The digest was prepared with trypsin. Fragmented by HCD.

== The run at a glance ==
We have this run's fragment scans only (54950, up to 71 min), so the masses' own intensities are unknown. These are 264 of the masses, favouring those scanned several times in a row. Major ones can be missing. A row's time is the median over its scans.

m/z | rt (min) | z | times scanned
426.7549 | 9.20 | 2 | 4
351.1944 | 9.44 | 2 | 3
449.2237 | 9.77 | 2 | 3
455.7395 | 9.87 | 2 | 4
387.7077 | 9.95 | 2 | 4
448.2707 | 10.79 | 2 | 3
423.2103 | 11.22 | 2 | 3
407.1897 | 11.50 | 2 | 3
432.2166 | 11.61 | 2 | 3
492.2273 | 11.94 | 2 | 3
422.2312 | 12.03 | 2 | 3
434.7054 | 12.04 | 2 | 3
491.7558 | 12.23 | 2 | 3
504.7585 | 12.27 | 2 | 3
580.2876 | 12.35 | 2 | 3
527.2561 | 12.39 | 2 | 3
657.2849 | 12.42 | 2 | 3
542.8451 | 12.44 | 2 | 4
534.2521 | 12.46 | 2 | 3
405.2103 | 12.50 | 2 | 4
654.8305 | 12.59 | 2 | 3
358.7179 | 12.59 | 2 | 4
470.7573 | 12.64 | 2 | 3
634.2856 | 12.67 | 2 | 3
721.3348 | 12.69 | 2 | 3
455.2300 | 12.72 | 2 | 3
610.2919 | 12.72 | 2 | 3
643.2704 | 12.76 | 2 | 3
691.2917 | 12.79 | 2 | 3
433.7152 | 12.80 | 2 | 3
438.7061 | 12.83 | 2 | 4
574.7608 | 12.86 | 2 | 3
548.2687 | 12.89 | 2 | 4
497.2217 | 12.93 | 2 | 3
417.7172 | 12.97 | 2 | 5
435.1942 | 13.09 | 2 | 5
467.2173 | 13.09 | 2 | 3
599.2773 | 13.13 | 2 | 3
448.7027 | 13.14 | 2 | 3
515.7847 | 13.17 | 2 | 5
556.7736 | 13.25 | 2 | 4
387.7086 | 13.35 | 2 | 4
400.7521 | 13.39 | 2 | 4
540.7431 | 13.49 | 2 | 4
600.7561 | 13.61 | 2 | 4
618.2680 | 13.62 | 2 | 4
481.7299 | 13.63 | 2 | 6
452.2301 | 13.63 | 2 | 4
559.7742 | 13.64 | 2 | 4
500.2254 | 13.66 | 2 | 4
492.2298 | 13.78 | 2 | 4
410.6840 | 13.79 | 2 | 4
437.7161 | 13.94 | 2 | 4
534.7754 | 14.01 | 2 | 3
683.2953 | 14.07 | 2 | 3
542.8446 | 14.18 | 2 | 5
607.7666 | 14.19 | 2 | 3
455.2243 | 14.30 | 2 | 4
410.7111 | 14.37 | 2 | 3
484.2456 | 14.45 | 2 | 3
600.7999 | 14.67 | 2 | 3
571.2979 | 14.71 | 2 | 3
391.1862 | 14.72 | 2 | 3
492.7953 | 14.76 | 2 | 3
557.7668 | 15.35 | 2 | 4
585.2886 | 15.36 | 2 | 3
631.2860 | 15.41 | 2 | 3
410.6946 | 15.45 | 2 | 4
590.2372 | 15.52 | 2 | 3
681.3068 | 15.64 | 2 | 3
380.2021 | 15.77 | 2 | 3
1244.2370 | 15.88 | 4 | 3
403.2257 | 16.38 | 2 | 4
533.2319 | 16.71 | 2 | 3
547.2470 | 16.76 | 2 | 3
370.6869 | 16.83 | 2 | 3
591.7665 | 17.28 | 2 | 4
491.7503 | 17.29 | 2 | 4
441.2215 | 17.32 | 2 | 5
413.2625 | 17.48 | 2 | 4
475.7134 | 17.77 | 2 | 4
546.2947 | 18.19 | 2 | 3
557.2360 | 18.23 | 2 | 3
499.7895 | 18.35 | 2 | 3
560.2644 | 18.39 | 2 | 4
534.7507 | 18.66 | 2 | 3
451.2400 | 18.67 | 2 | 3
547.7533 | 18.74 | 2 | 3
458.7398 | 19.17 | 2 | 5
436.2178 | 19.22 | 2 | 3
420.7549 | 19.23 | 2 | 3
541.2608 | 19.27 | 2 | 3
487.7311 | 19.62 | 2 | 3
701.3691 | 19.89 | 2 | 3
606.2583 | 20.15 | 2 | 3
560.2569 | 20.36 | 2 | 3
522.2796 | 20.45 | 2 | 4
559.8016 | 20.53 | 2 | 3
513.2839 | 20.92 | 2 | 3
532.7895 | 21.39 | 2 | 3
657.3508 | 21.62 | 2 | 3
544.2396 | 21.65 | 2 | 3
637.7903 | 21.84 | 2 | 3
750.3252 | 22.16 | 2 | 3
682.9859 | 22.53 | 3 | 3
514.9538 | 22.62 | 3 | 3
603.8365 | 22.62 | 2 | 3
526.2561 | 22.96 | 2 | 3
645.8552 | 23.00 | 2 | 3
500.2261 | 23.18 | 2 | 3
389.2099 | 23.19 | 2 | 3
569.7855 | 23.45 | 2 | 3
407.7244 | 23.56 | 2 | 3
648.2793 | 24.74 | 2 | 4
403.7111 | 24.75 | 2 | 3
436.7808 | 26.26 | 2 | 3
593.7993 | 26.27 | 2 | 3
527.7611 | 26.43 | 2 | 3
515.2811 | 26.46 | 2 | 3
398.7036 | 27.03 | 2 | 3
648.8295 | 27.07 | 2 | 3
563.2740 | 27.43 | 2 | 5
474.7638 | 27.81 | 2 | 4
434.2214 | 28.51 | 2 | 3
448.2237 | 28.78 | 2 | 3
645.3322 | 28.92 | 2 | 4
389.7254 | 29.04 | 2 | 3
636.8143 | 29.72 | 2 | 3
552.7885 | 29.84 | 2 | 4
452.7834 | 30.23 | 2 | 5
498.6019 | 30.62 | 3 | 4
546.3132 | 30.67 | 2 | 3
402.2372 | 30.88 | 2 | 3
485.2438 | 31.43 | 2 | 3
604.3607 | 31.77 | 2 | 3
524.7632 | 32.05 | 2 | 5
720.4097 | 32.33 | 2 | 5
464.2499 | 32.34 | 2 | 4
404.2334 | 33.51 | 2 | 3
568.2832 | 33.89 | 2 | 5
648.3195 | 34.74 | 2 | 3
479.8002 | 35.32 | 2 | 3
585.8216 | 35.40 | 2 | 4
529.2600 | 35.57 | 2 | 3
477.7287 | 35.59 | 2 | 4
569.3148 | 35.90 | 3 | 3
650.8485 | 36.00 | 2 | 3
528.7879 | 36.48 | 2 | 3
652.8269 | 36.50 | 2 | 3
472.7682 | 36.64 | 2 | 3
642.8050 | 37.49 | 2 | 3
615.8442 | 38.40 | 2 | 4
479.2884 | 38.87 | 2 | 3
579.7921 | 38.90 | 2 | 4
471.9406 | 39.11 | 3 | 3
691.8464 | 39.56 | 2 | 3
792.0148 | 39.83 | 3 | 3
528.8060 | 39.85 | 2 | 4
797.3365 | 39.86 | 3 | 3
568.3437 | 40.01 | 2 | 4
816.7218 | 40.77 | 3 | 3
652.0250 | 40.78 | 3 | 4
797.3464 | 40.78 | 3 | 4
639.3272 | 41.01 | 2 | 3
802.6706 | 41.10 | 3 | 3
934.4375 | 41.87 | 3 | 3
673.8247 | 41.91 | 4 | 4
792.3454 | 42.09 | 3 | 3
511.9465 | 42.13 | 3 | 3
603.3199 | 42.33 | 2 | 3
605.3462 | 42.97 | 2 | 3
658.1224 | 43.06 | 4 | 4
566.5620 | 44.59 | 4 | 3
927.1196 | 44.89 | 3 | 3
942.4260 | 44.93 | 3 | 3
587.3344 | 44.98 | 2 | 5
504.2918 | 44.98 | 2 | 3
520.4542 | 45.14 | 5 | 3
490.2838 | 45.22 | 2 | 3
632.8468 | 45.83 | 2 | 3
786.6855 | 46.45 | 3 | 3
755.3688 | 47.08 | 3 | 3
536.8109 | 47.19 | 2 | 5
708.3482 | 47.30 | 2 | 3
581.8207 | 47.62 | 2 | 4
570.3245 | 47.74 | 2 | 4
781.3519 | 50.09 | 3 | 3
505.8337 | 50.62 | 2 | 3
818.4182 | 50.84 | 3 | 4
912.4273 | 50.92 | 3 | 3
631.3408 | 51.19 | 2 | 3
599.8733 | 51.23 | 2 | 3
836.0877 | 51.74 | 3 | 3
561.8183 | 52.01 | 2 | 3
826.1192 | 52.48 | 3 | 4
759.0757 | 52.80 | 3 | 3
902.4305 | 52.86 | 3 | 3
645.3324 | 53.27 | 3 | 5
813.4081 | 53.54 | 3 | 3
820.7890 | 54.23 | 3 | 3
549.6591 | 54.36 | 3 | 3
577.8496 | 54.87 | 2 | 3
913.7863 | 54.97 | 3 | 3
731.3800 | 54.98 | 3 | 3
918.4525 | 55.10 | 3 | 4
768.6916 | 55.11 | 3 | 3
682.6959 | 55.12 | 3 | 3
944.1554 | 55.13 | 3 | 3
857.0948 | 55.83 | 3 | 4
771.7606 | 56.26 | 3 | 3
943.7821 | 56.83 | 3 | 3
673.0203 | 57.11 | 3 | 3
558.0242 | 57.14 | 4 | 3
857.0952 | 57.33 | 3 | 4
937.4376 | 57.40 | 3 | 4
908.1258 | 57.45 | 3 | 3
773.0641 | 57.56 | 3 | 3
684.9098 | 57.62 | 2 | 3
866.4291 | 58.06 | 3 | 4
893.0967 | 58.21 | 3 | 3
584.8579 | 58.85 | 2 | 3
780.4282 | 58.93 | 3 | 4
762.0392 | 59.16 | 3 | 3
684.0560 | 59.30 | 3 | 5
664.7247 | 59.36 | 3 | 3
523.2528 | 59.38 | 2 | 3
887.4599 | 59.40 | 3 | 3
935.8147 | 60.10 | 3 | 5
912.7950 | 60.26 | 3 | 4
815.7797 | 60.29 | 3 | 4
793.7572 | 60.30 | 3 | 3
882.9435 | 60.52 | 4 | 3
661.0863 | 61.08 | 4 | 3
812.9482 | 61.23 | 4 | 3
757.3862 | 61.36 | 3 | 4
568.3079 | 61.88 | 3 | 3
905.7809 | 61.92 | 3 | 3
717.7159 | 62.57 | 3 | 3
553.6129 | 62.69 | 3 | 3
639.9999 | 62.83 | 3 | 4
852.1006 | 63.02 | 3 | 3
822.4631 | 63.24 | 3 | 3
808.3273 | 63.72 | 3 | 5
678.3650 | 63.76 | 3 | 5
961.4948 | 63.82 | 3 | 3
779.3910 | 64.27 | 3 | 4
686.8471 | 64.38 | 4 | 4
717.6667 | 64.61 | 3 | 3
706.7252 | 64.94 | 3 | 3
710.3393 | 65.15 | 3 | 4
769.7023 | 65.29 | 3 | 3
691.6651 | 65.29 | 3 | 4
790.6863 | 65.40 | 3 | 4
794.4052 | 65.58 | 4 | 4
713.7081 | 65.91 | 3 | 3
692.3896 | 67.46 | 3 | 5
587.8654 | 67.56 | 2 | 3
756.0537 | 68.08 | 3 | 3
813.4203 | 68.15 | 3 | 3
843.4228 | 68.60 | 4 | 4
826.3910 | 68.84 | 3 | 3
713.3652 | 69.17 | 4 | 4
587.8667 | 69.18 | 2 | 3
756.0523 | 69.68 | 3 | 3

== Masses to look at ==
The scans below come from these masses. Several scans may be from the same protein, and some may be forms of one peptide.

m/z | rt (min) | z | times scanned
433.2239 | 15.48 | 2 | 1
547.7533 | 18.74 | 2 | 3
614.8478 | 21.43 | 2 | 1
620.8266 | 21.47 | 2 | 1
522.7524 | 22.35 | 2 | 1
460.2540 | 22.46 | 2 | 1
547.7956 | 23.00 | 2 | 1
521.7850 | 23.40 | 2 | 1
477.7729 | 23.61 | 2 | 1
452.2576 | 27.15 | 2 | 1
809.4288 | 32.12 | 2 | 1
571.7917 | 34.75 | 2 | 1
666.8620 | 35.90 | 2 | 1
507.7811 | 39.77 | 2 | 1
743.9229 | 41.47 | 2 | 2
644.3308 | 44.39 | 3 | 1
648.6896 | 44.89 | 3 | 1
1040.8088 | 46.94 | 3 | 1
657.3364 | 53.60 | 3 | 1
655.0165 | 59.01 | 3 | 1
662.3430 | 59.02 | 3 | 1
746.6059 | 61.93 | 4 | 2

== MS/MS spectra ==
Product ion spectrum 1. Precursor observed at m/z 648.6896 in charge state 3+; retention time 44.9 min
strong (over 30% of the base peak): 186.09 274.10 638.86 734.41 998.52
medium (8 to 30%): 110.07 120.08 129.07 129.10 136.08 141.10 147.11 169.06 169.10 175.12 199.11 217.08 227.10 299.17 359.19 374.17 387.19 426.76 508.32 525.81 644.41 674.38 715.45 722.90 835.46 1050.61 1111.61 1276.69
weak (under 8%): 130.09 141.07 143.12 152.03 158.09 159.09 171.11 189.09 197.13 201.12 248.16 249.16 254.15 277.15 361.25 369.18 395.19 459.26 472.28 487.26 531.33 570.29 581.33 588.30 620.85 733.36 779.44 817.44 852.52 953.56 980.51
Peak annotations: y1 +R (175.12), y5 (531.33), y6 +I (644.41), y7 +A (715.45), y8²⁺ +H (426.76), y9 +T (953.56), y10 +P (1050.61), y10²⁺ (525.81), y12 +PE (1276.69), y12²⁺ (638.86), y13²⁺ +A (674.38), y14²⁺ +P (722.90), b2 +SE (217.08), b3 +G (274.10), b4 +L (387.19), y1-NH3 (158.09), y11-H2O²⁺ (581.33), b4-H2O (369.18), a2 (189.09), a4 (359.19), internal PAPE (395.19), imm. H (110.07)
Assignment: SEGLIPAPEPTHAIAATIR
Match probability: 0.99
Likely also present: GQIYTPEFLTK/2 at m/z 648.85, with y1 (147.11), b2 (186.09), y2 (248.16), b3 (299.17), y3 (361.25), y4 (508.32), y6 (734.41), y7 (835.46), y8 (998.52), y9 (1111.61)

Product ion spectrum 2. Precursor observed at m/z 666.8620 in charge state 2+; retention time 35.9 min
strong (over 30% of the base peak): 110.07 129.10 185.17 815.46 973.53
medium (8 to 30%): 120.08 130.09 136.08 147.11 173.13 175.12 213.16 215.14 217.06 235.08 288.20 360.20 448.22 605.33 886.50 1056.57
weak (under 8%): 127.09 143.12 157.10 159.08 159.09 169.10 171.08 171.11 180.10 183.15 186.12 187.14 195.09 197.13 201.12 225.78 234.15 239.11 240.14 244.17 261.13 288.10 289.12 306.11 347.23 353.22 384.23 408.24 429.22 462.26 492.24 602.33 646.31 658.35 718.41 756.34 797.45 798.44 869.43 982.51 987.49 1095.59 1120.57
Peak annotations: y1 +R (175.12), y2 +L (288.20), y5 +STE (605.33), y6 +L (718.41), y7 +P (815.46), y7²⁺ (408.24), y8 +A (886.50), y9 +S (973.53), y10 +M[Oxidation] (1120.57), b2 +VI (213.16), b3 +M[Oxidation] (360.20), y7-H2O (797.45), y7-NH3 (798.44), y10-CH4SO (1056.57), b4-H2O (429.22), a2 (185.17), precursor-NH3²⁺ (658.35), internal SA (159.08), internal AP (169.10), internal LS-CO (173.13), internal LS (201.12), internal M[Oxidation]S-H2O (217.06), internal M[Oxidation]S (235.08), internal IM[Oxidation] (261.13), internal M[Oxidation]SA-H2O (288.10), internal M[Oxidation]SA (306.11)
Assignment: VIM[Oxidation]SAPLSTELR
Match probability: 0.99

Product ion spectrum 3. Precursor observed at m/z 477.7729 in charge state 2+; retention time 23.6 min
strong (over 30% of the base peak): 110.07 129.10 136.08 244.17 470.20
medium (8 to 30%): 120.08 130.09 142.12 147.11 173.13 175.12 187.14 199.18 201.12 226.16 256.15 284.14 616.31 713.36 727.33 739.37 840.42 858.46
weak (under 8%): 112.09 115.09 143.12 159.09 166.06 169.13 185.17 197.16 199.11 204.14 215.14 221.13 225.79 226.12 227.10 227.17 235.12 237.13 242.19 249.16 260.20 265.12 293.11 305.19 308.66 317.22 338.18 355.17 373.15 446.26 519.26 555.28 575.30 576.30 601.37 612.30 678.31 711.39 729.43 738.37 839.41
Peak annotations: y1 +K (147.11), y2 +P (244.17), y5 +WAD (616.31), y5²⁺ (308.66), y6 +P (713.36), b2 +KL (242.19), b6 (711.39), y1-H2O (129.10), y1-NH3 (130.09), y2-H2O (226.16), internal PWA (355.17), internal WAD (373.15), internal PWAD (470.20), imm. W (159.09)
Assignment: KLPWADPK
Match probability: 0.95

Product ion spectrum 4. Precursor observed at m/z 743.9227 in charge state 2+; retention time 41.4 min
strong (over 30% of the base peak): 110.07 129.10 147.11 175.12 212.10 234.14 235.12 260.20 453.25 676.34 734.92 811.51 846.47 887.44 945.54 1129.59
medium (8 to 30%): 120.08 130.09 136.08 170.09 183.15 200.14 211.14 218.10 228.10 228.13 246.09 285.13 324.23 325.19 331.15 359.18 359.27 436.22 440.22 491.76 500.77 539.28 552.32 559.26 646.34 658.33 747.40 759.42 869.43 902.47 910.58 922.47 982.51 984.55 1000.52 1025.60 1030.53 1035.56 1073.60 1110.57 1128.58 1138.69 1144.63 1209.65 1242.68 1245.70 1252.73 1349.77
Peak annotations: y1 +K (147.11), y2 +I (260.20), y3 +V (359.27), y7 (811.51), y8 +V (910.58), y9 +D (1025.60), y10 +I (1138.69), y11 +N (1252.73), y12 +P (1349.77), b2 +HP (235.12), b6 (676.34), b8 +PN (887.44), b9 +L (1000.52), b9²⁺ (500.77), b10 +Q (1128.58), y1-H2O (129.10), y1-NH3 (130.09), b3-H2O (331.15), b5-H2O (559.26), b6-H2O (658.33), b8-H2O (869.43), b9-H2O (982.51), b9-H2O²⁺ (491.76), b10-H2O (1110.57), b11-H2O (1209.65), precursor-H2O²⁺ (734.92), internal NI-CO (200.14), internal PN (212.10), internal NI (228.13), internal PNI (325.19), internal PNID (440.22), internal PNLQ (453.25), internal PNIDV (539.28), internal PNLQV (552.32), imm. H (110.07)
Assignment: HPNIDVPNLQVIK
Match probability: 0.99
Likely also present: ASSVAQVVTTLQER/2 at m/z 744.90, with y1 (175.12), y6 (747.40), y7 (846.47), y8 (945.54), y9 (1073.60), y10 (1144.63)

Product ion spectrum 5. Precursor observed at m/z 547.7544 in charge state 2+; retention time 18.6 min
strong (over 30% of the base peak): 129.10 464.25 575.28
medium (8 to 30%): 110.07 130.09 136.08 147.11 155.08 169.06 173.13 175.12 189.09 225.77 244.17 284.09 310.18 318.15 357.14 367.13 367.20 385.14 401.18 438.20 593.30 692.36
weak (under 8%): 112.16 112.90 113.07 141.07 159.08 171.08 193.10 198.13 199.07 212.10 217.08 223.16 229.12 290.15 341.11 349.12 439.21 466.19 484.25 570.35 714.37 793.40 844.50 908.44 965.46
Peak annotations: y1 +K (147.11), y2 +Y (310.18), y3 +G (367.20), y4 +P (464.25), y5 +E (593.30), y6 +V (692.36), y8 +DT (908.44), y9 +G (965.46), y1-H2O (129.10), y1-NH3 (130.09), y5-H2O (575.28), b2-H2O (169.06), b3-H2O (284.09), b4-H2O (385.14), a2 (159.08), internal PG (155.08), internal DT-CO (189.09), internal DT-H2O (199.07), internal DT (217.08), internal VE (229.12), internal PGY (318.15), imm. Y (136.08)
Assignment: EGDTVEPGYK
Match probability: 0.99

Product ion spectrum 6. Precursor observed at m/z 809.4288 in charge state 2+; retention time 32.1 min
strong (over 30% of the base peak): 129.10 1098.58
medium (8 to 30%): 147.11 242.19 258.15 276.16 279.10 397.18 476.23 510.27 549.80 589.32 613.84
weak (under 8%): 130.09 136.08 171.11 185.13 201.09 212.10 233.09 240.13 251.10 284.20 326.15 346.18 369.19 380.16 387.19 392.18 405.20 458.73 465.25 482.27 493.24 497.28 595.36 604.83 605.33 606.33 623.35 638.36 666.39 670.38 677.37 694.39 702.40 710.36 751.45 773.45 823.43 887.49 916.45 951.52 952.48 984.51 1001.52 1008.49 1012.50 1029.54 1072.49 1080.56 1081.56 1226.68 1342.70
Peak annotations: y1 +K (147.11), y2 +E (276.16), y3 +E (405.20), y4 +A (476.23), y5 +L (589.32), y6 +I (702.40), y7 +A (773.45), y8 +N (887.49), y9 +N (1001.52), y10 +P (1098.58), y10²⁺ (549.80), y11 +K (1226.68), y11²⁺ (613.84), y12²⁺ +I (670.38), b2 +YD (279.10), b3 +I (392.18), b8 (916.45), b8²⁺ (458.73), b9 +I (1029.54), b12 +LAE (1342.70), y1-H2O (129.10), y1-NH3 (130.09), y2-H2O (258.15), y3-H2O (387.19), y9-NH3 (984.51), y10-H2O (1080.56), y10-NH3 (1081.56), y11-H2O²⁺ (604.83), y11-NH3²⁺ (605.33), a2 (251.10), internal AI (185.13), internal AE (201.09), internal PN (212.10), internal IK (242.19), internal PNN (326.15), internal PNNA (397.18), internal PNNAI (510.27), internal PNNAIL (623.35), imm. Y (136.08)
Assignment: YDIKPNNAILAEEK
Match probability: 0.99

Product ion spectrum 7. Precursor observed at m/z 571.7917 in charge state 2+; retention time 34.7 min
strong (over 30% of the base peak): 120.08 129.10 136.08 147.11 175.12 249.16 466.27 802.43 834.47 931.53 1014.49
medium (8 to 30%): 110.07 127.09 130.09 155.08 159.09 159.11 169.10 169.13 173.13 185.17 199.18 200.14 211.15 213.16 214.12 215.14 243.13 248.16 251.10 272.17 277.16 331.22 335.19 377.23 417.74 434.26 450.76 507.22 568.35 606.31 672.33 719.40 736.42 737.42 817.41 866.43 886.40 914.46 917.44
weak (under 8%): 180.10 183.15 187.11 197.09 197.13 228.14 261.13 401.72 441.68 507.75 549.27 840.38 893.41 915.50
Peak annotations: y1 +K (147.11), y2 +T (248.16), y3 +S (335.19), y4 +V (434.26), y6 +GD (606.31), y7 +L (719.40), y8 +M[Oxidation] (866.43), b2 +YL (277.16), y1-H2O (129.10), y1-NH3 (130.09), y8-CH4SO (802.43), a2 (249.16), imm. Y (136.08)
Assignment: YLM[Oxidation]LGDVSTK
Match probability: 0.99

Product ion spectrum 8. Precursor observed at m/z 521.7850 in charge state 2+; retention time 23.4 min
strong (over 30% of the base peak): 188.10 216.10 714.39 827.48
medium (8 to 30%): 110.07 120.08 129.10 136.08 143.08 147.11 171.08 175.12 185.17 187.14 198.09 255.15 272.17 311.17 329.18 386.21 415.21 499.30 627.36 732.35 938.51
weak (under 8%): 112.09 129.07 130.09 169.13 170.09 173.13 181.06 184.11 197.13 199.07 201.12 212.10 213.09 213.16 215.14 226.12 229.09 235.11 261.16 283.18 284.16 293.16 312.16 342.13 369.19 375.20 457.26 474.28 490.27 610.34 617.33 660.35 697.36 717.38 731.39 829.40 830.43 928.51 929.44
Peak annotations: y1 +R (175.12), y2 +P (272.17), y3 +N (386.21), y4 +L (499.30), y5 +Q (627.36), y6 +S (714.39), y7 +L (827.48), b2 +NT (216.10), b3 +L (329.18), y2-NH3 (255.15), y3-NH3 (369.19), y5-NH3 (610.34), y6-NH3 (697.36), b2-H2O (198.09), b2-NH3 (199.07), b3-H2O (311.17), b3-NH3 (312.16), a2 (188.10), internal LS-CO (173.13), internal NP-CO (184.11), internal TL-CO (187.14), internal TL-H2O (197.13), internal LS (201.12), internal NP (212.10), internal TL (215.14), imm. R-NH3 (112.09)
Assignment: NTLSQLNPR
Match probability: 0.99

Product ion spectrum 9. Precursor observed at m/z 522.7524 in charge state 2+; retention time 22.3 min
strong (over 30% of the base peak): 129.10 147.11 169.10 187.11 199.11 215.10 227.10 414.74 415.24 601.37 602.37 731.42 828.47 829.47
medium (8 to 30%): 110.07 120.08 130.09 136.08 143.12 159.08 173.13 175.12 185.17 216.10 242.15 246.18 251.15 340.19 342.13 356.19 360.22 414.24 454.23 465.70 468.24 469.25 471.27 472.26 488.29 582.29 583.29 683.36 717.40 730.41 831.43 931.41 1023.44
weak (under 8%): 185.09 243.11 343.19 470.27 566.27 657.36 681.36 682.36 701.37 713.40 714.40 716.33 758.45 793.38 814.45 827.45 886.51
Peak annotations: y1 +K (147.11), y4 +SGY (454.23), y6 +FD (716.33), y8 +SQ (931.41), y1-H2O (129.10), y1-NH3 (130.09), a2 (173.13), imm. F (120.08), imm. Y (136.08)
Assignment: ISQFDSGYK
Match probability: 0.90

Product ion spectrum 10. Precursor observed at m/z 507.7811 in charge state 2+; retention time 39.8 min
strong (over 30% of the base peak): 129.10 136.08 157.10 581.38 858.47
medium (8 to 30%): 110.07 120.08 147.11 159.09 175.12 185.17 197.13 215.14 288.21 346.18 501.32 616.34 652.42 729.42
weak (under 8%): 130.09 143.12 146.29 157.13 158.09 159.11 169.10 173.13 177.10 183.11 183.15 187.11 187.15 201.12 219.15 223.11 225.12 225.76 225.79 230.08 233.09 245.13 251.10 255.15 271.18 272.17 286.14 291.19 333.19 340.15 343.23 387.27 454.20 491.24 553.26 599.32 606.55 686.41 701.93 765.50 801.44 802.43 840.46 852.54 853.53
Peak annotations: y1 +R (175.12), y2 +L (288.21), y3 +V (387.27), y4 +N (501.32), y5 +D (616.34), y6 +L (729.42), y7 +E (858.47), b2 +GV (157.10), b3 +E (286.14), b8 (840.46), y1-NH3 (158.09), y2-NH3 (271.18), y5-NH3 (599.32), a2 (129.10), internal DN (230.08)
Assignment: GVELDNVLR
Match probability: 0.99

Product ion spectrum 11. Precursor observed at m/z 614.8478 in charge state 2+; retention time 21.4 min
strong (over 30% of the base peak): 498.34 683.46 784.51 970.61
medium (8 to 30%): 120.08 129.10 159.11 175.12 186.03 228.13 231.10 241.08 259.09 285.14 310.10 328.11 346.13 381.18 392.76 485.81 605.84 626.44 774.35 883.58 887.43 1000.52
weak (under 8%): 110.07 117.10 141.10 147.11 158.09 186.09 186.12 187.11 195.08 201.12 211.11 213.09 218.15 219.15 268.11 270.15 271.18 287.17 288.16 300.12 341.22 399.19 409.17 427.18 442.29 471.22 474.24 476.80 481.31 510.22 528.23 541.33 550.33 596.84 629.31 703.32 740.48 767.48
Peak annotations: y1 +R (175.12), y4 +PLL (498.34), y5 +K (626.44), y6 +G (683.46), y7 +T (784.51), y7²⁺ (392.76), y8 +V (883.58), y8²⁺ (442.29), y9 +S (970.61), y9²⁺ (485.81), y10²⁺ +E (550.33), b2 +EE (259.09), b3 +S (346.13), y1-NH3 (158.09), y2-NH3 (271.18), y4-NH3 (481.31), y7-NH3 (767.48), y9-H2O²⁺ (476.80), y10-H2O²⁺ (541.33), b2-H2O (241.08), b3-H2O (328.11), b4-H2O (427.18), b5-H2O (528.23), a2 (231.10), precursor-H2O²⁺ (605.84), internal SV-CO (159.11), internal GK (186.12), internal SV (187.11), internal VT (201.12), internal SVT-H2O (270.15), internal TGK (287.17), internal SVT (288.16)
Assignment: EESVTGKPLLR
Match probability: 0.99

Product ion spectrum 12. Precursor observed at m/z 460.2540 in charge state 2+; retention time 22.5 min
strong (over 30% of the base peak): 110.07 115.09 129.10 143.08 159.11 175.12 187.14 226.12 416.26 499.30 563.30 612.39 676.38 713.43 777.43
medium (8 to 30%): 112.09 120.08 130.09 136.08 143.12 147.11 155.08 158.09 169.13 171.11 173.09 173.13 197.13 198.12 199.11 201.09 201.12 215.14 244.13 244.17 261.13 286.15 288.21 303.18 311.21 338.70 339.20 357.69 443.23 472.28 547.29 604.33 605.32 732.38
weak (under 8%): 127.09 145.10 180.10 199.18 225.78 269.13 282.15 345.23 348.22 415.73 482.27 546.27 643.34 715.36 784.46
Peak annotations: y1 +R (175.12), y2 +Q (303.18), y3 +L (416.26), y4 +M[Oxidation] (563.30), y4²⁺ (282.15), y5 +L (676.38), y5²⁺ (338.70), y6 +T (777.43), b2 +AA (143.08), b3 +T (244.13), y1-NH3 (158.09), y2-NH3 (286.15), y4-CH4SO (499.30), y4-NH3 (546.27), y5-CH4SO (612.39), y6-CH4SO (713.43), y7-H2O²⁺ (415.73), b3-H2O (226.12), b4-H2O (339.20), a2 (115.09), internal AT-CO (145.10), internal AT-H2O (155.08), internal AT (173.09), internal TL-CO (187.14), internal TL-H2O (197.13), internal TL (215.14), internal LM[Oxidation] (261.13), imm. R-NH3 (112.09)
Assignment: AATLM[Oxidation]LQR
Match probability: 0.99

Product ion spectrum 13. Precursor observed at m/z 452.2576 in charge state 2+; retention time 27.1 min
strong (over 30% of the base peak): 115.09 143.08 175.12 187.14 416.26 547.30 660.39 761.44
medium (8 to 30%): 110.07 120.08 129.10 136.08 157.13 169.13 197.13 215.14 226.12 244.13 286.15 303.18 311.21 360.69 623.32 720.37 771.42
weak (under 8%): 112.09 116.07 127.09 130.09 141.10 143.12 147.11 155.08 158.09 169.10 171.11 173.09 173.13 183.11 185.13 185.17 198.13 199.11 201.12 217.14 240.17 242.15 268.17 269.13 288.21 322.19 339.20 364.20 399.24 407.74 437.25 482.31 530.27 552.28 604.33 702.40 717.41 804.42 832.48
Against scan 12, the neutral mass is about 15.99 Da lighter. The peaks in common include that scan's b2, b3, y1, y2 and y3. Shifted by that mass: scan 12's y4 to 547.30, y5 to 660.39, y6 to 761.44.
Peak annotations: y1 +R (175.12), y2 +Q (303.18), y3 +L (416.26), y4 +M (547.30), y5 +L (660.39), y6 +T (761.44), y7 +A (832.48), b2 +AA (143.08), b3 +T (244.13), y1-NH3 (158.09), y2-NH3 (286.15), y3-NH3 (399.24), y7-H2O²⁺ (407.74), b3-H2O (226.12), b4-H2O (339.20), a2 (115.09), internal AT-H2O (155.08), internal AT (173.09), internal TL-CO (187.14), internal TL-H2O (197.13), internal TL (215.14), internal LQ (242.15), imm. R-NH3 (112.09)
Assignment: AATLMLQR
Match probability: 0.99
Likely also present: AIPADYVR/2 at m/z 452.75, with b2 (185.13), y3 (437.25), y4 (552.28), y5 (623.32), y6 (720.37)

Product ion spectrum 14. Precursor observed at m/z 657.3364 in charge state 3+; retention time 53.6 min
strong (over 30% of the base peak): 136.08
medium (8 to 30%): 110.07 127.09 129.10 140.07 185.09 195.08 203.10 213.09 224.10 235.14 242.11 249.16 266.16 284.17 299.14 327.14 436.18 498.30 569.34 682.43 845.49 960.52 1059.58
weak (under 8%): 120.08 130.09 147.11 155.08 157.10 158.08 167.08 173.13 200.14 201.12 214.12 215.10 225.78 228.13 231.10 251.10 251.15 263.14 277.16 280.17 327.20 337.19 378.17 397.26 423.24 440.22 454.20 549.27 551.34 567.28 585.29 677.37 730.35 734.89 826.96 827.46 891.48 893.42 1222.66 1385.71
Peak annotations: y1 +K (147.11), y2 +H (284.17), y3 +L (397.26), y4 +T (498.30), y5 +A (569.34), y6 +I (682.43), y7 +Y (845.49), y7²⁺ (423.24), y8 +D (960.52), y9 +V (1059.58), y10 +Y (1222.66), y11 +Y (1385.71), b2 +ET (231.10), b6 (585.29), y1-H2O (129.10), y1-NH3 (130.09), y2-H2O (266.16), y5-H2O (551.34), b2-H2O (213.09), b5-H2O (454.20), b6-H2O (567.28), b7-H2O (730.35), b8-H2O (893.42), a2 (203.10), internal GP-CO (127.09), internal GP (155.08), internal PS-CO (157.10), internal PS-H2O (167.08), internal SL-CO (173.13), internal PS (185.09), internal SL (201.12), internal VD (215.10), internal GPS-H2O (224.10), internal YV-CO (235.14), internal GPS (242.11), internal LY-CO (249.16), internal LH (251.15), internal YV (263.14), internal LY (277.16), internal YY-CO (299.14), internal YY (327.14), internal YVD (378.17), internal LYY (440.22), imm. H (110.07), imm. Y (136.08)
Assignment: ETGPSLYYVDYIATLHK
Match probability: 0.99

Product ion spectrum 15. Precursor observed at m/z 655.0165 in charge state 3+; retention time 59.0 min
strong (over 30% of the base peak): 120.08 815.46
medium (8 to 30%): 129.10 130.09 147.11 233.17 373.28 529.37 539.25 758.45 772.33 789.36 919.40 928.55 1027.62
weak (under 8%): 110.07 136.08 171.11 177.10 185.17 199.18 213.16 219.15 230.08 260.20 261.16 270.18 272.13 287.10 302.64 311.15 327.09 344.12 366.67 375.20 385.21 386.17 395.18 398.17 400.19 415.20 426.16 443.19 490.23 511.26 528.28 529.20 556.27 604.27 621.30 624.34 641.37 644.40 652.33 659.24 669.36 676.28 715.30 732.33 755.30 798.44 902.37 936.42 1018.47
Peak annotations: y1 +K (147.11), y2 +L (260.20), y3 +L (373.28), y5 +GV (529.37), y6 +D (644.40), y7 +N (758.45), y8 +G (815.46), y9 +L (928.55), y10 +V (1027.62), b2 +FI (261.16), b3 +N (375.20), b4 +D (490.23), b5 +N (604.27), b6 +Q (732.33), b7 +G (789.36), b8 +F (936.42), y1-H2O (129.10), y1-NH3 (130.09), y8-NH3 (798.44), b6-NH3 (715.30), b7-NH3 (772.33), b8-NH3 (919.40), b9-NH3 (1018.47), a2 (233.17), internal LG (171.11), internal VL-CO (185.17), internal VL (213.16), internal ND (230.08), internal VLG (270.18), internal DGV (272.13), internal GND (287.10), internal NDN (344.12), internal DGVL (385.21), internal NDGV (386.17), internal LGND (400.19), imm. F (120.08)
Assignment: FINDNQGFVLGNDGVLLK
Match probability: 0.99

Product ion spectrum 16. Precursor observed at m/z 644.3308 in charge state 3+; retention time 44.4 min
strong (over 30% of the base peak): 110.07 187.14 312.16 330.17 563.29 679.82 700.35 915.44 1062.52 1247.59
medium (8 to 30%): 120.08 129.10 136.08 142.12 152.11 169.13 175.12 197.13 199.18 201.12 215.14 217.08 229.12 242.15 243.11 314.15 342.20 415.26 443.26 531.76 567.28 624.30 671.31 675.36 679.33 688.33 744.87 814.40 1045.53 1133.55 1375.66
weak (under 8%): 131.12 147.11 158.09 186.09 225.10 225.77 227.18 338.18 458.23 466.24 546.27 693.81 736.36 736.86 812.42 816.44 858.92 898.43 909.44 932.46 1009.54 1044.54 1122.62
Peak annotations: y1 +R (175.12), y2 +Y (338.18), y3 +Q (466.24), y4 +P (563.29), y5 +H (700.35), y6 +N (814.40), y7 +T (915.44), y7²⁺ (458.23), y8 +F (1062.52), y8²⁺ (531.76), y9 +A (1133.55), y9²⁺ (567.28), y10 +N (1247.59), y10²⁺ (624.30), y11 +Q (1375.66), y11²⁺ (688.33), y12²⁺ +L (744.87), y14²⁺ +DL (858.92), y15²⁺ +T (909.44), b2 +LT (215.14), b3 +D (330.17), b4 +L (443.26), y1-NH3 (158.09), y4-NH3 (546.27), y11-H2O²⁺ (679.33), y11-NH3²⁺ (679.82), y12-NH3²⁺ (736.36), b2-H2O (197.13), b3-H2O (312.16), a2 (187.14), a4 (415.26), internal NA (186.09), internal LL-CO (199.18), internal DL-CO (201.12), internal TD (217.08), internal LL (227.18), internal DL (229.12), internal LQ (242.15), internal QN (243.11), internal QNA (314.15), internal DLL (342.20), imm. H (110.07), imm. F (120.08), imm. Y (136.08), y12-NH3²⁺ M+1 (736.86)
Assignment: LTDLLQNAFTNHPQYR
Match probability: 0.99

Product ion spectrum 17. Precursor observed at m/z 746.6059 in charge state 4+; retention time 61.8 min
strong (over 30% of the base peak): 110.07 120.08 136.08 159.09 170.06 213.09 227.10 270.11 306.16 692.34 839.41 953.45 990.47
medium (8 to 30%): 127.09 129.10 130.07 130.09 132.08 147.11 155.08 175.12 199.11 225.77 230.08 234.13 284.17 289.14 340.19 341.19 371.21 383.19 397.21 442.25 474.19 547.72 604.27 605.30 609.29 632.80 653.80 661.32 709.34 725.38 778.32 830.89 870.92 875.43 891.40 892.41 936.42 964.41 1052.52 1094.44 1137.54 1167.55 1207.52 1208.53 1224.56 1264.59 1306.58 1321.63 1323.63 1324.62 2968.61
Peak annotations: y1 +K (147.11), y2 +H (284.17), y3 +S (371.21), y4 +A (442.25), y5 +Y (605.30), y6 +S (692.34), y7 +F (839.41), y8 +N (953.45), y9 +V (1052.52), y10 +D (1167.55), y11 +P (1264.59), y11²⁺ (632.80), y12 +G (1321.63), y12²⁺ (661.32), y15²⁺ +PEL (830.89), b7 (964.41), b9 +FI (1224.56), b10 +V (1323.63), y1-H2O (129.10), y1-NH3 (130.09), y8-NH3 (936.42), y13-NH3²⁺ (709.34), b7-NH3²⁺ (474.19), b8-NH3 (1094.44), b8-NH3²⁺ (547.72), b9-NH3 (1207.52), b9-NH3²⁺ (604.27), b10-NH3 (1306.58), b10-NH3²⁺ (653.80), b19-H2O²⁺ (1137.54), a2 (306.16), internal GP-CO (127.09), internal GP (155.08), internal PE-CO (199.11), internal PD (213.09), internal PE (227.10), internal GPD (270.11), internal PEL (340.19), internal LGPD (383.19), internal PELG (397.21), internal PELGPD (609.29), imm. H (110.07), imm. F (120.08), imm. Y (136.08), imm. W (159.09), b9-NH3 M+1 (1208.53)
Assignment: WFDTNYHFIVPELGPDVNFSYASHK
Match probability: 0.99

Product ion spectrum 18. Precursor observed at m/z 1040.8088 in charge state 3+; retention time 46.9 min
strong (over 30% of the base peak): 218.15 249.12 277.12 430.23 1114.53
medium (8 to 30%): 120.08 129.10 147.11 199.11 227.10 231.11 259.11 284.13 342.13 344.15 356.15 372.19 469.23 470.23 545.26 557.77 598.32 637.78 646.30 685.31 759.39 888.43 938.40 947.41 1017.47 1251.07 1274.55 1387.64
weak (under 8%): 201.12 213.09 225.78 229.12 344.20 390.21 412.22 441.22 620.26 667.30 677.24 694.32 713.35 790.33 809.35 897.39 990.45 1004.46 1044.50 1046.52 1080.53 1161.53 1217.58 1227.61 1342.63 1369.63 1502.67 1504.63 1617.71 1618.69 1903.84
Peak annotations: y1 +K (147.11), y2 +A (218.15), y4 +PD (430.23), y5 +D (545.26), y6 +T (646.30), y7 +I (759.39), y8 +E (888.43), y9 +E (1017.47), y10 +P (1114.53), y10²⁺ (557.77), y11 +I (1227.61), y12 +D (1342.63), y17 (1903.84), y19²⁺ +KK (1080.53), y22²⁺ +PED (1251.07), b2 +EF (277.12), b3 +I (390.21), b5 +DD (620.26), b10 (1217.58), b16²⁺ (947.41), y1-H2O (129.10), y2-NH3 (201.12), y4-H2O (412.22), b2-H2O (259.11), b3-H2O (372.19), b16-H2O²⁺ (938.40), a2 (249.12), internal PE-CO (199.11), internal DP (213.09), internal PE (227.10), internal ID (229.12), internal PEG (284.13), internal DPE (342.13), internal IDD (344.15), internal PEE (356.15), internal IPEE (469.23), internal PEDK (470.23), internal PEDKK (598.32), internal PEGYDD (677.24), internal PEEITD (685.31), imm. F (120.08)
Assignment: EFIDDPEDKKPEGYDDIPEEITDPDAK
Match probability: 0.99

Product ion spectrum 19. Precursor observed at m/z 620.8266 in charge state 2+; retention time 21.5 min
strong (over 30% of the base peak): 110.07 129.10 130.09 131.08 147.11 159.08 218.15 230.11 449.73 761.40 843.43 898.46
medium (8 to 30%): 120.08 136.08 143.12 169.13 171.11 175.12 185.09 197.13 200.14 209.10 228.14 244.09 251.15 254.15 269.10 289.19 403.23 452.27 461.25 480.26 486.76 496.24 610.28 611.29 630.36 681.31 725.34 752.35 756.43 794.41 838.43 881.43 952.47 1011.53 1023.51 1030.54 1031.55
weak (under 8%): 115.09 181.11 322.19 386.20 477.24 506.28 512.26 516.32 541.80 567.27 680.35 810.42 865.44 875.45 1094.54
Peak annotations: y1 +K (147.11), y2 +A (218.15), y3 +A (289.19), y4 +N (403.23), y5 +I (516.32), y6 +N (630.36), y7 +M (761.40), y8 +H (898.46), y8²⁺ (449.73), y9²⁺ +L (506.28), y10²⁺ +A (541.80), b2 +SA (159.08), b3 +A (230.11), b5 +LH (480.26), b6 +M (611.29), b7 +N (725.34), b8 +I (838.43), b9 +N (952.47), b10 +A (1023.51), b10²⁺ (512.26), b11 +A (1094.54), y1-H2O (129.10), y1-NH3 (130.09), y2-H2O (200.14), y4-NH3 (386.20), y8-NH3 (881.43), a2 (131.08), a5 (452.27), internal NI (228.14), internal LH (251.15), internal ALH (322.19), internal LHMN (496.24), imm. H (110.07)
Assignment: SAALHMNINAAK
Match probability: 0.99

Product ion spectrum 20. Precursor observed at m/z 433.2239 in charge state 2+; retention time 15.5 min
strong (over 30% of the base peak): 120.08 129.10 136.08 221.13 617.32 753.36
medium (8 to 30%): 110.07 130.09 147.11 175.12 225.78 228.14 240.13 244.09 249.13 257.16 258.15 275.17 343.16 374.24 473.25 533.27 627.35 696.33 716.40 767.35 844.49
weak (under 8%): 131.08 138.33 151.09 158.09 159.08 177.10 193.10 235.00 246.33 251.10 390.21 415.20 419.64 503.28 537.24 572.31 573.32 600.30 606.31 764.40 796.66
Peak annotations: y1 +K (147.11), y2 +Q (275.17), y3 +V (374.24), y4 +E (503.28), y5 +N (617.32), y6 +F (764.40), b2 +TF (249.13), y1-H2O (129.10), y1-NH3 (130.09), y2-H2O (257.16), y2-NH3 (258.15), y5-NH3 (600.30), a2 (221.13), internal NEV (343.16), imm. F (120.08)
Assignment: TFNEVQK
Match probability: 0.99

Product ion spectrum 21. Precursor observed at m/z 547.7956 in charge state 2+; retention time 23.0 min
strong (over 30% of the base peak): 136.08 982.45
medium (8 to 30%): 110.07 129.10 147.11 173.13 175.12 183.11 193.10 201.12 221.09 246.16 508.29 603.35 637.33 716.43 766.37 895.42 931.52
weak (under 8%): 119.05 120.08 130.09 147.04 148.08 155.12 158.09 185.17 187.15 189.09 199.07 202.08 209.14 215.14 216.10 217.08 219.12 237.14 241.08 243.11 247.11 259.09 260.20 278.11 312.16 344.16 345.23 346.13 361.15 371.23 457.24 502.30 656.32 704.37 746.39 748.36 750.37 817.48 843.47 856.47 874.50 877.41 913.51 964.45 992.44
Peak annotations: y1 +K (147.11), y2 +I (260.20), y4 +NQ (502.30), y5 +T (603.35), y6 +I (716.43), y7 +T (817.48), y8 +G (874.50), y9 +G (931.52), b2 +YG (221.09), b3 +G (278.11), y1-H2O (129.10), y1-NH3 (130.09), y3-NH3 (371.23), y9-H2O (913.51), b4-H2O (361.15), a2 (193.10), internal TI-CO (187.15), internal TI (215.14), internal TN (216.10), internal NQ (243.11), internal TNQ (344.16), internal ITNQ (457.24), imm. Y (136.08)
Assignment: YGGTITNQIK
Match probability: 0.99

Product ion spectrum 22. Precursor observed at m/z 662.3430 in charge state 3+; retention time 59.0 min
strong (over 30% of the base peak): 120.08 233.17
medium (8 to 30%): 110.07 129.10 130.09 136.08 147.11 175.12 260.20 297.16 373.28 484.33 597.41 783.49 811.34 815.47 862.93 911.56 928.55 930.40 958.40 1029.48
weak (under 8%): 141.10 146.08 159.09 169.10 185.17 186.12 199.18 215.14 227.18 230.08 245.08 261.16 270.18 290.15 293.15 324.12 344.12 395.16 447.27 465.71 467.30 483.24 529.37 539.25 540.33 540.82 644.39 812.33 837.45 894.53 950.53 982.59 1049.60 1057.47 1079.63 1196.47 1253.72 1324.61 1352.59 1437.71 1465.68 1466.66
Against scan 15, the neutral mass is about 21.98 Da heavier. The peaks in common include scan 15's b2, y1, y2, y3, y5, y8 and y9. Moved by the same mass: that scan's b7 to 811.34, b8 to 958.40.
Peak annotations: y1 +K (147.11), y2 +L (260.20), y3 +L (373.28), y5 +GV (529.37), y8 +GND (815.47), y9 +L (928.55), y16²⁺ (862.93), b2 +FI (261.16), b7 (811.34), b8 +F (958.40), b9 +V (1057.47), y1-H2O (129.10), y1-NH3 (130.09), b12-NH3 (1324.61), a2 (233.17), a9 (1029.48), internal LL-CO (199.18), internal LL (227.18), internal ND (230.08), internal VLG (270.18), internal GNDG (344.12), imm. F (120.08)
Assignment: FINDNQGFVLGNDGVLLK and a sodium ion in place of a proton (+21.982 Da), position not fixed by the fragments
Match probability: 0.90

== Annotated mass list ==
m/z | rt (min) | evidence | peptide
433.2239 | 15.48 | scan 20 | TFNEVQK
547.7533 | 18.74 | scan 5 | EGDTVEPGYK
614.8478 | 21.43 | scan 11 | EESVTGKPLLR
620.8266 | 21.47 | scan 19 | SAALHMNINAAK
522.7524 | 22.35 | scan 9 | ISQFDSGYK
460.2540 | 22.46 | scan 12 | AATLM[Oxidation]LQR
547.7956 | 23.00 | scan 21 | YGGTITNQIK
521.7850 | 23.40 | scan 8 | NTLSQLNPR
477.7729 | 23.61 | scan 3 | KLPWADPK
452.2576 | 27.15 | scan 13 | AATLMLQR
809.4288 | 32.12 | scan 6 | YDIKPNNAILAEEK
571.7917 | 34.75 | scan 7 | YLM[Oxidation]LGDVSTK
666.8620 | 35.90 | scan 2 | VIM[Oxidation]SAPLSTELR
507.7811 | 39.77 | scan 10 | GVELDNVLR
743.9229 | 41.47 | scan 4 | HPNIDVPNLQVIK
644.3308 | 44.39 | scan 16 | LTDLLQNAFTNHPQYR
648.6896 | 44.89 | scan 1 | SEGLIPAPEPTHAIAATIR
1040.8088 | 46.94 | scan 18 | EFIDDPEDKKPEGYDDIPEEITDPDAK
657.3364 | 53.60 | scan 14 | ETGPSLYYVDYIATLHK
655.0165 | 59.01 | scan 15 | FINDNQGFVLGNDGVLLK
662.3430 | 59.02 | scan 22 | FINDNQGFVLGNDGVLLK, carrying a sodium ion in place of a proton (+21.982 Da) at an undetermined site
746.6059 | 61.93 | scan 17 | WFDTNYHFIVPELGPDVNFSYASHK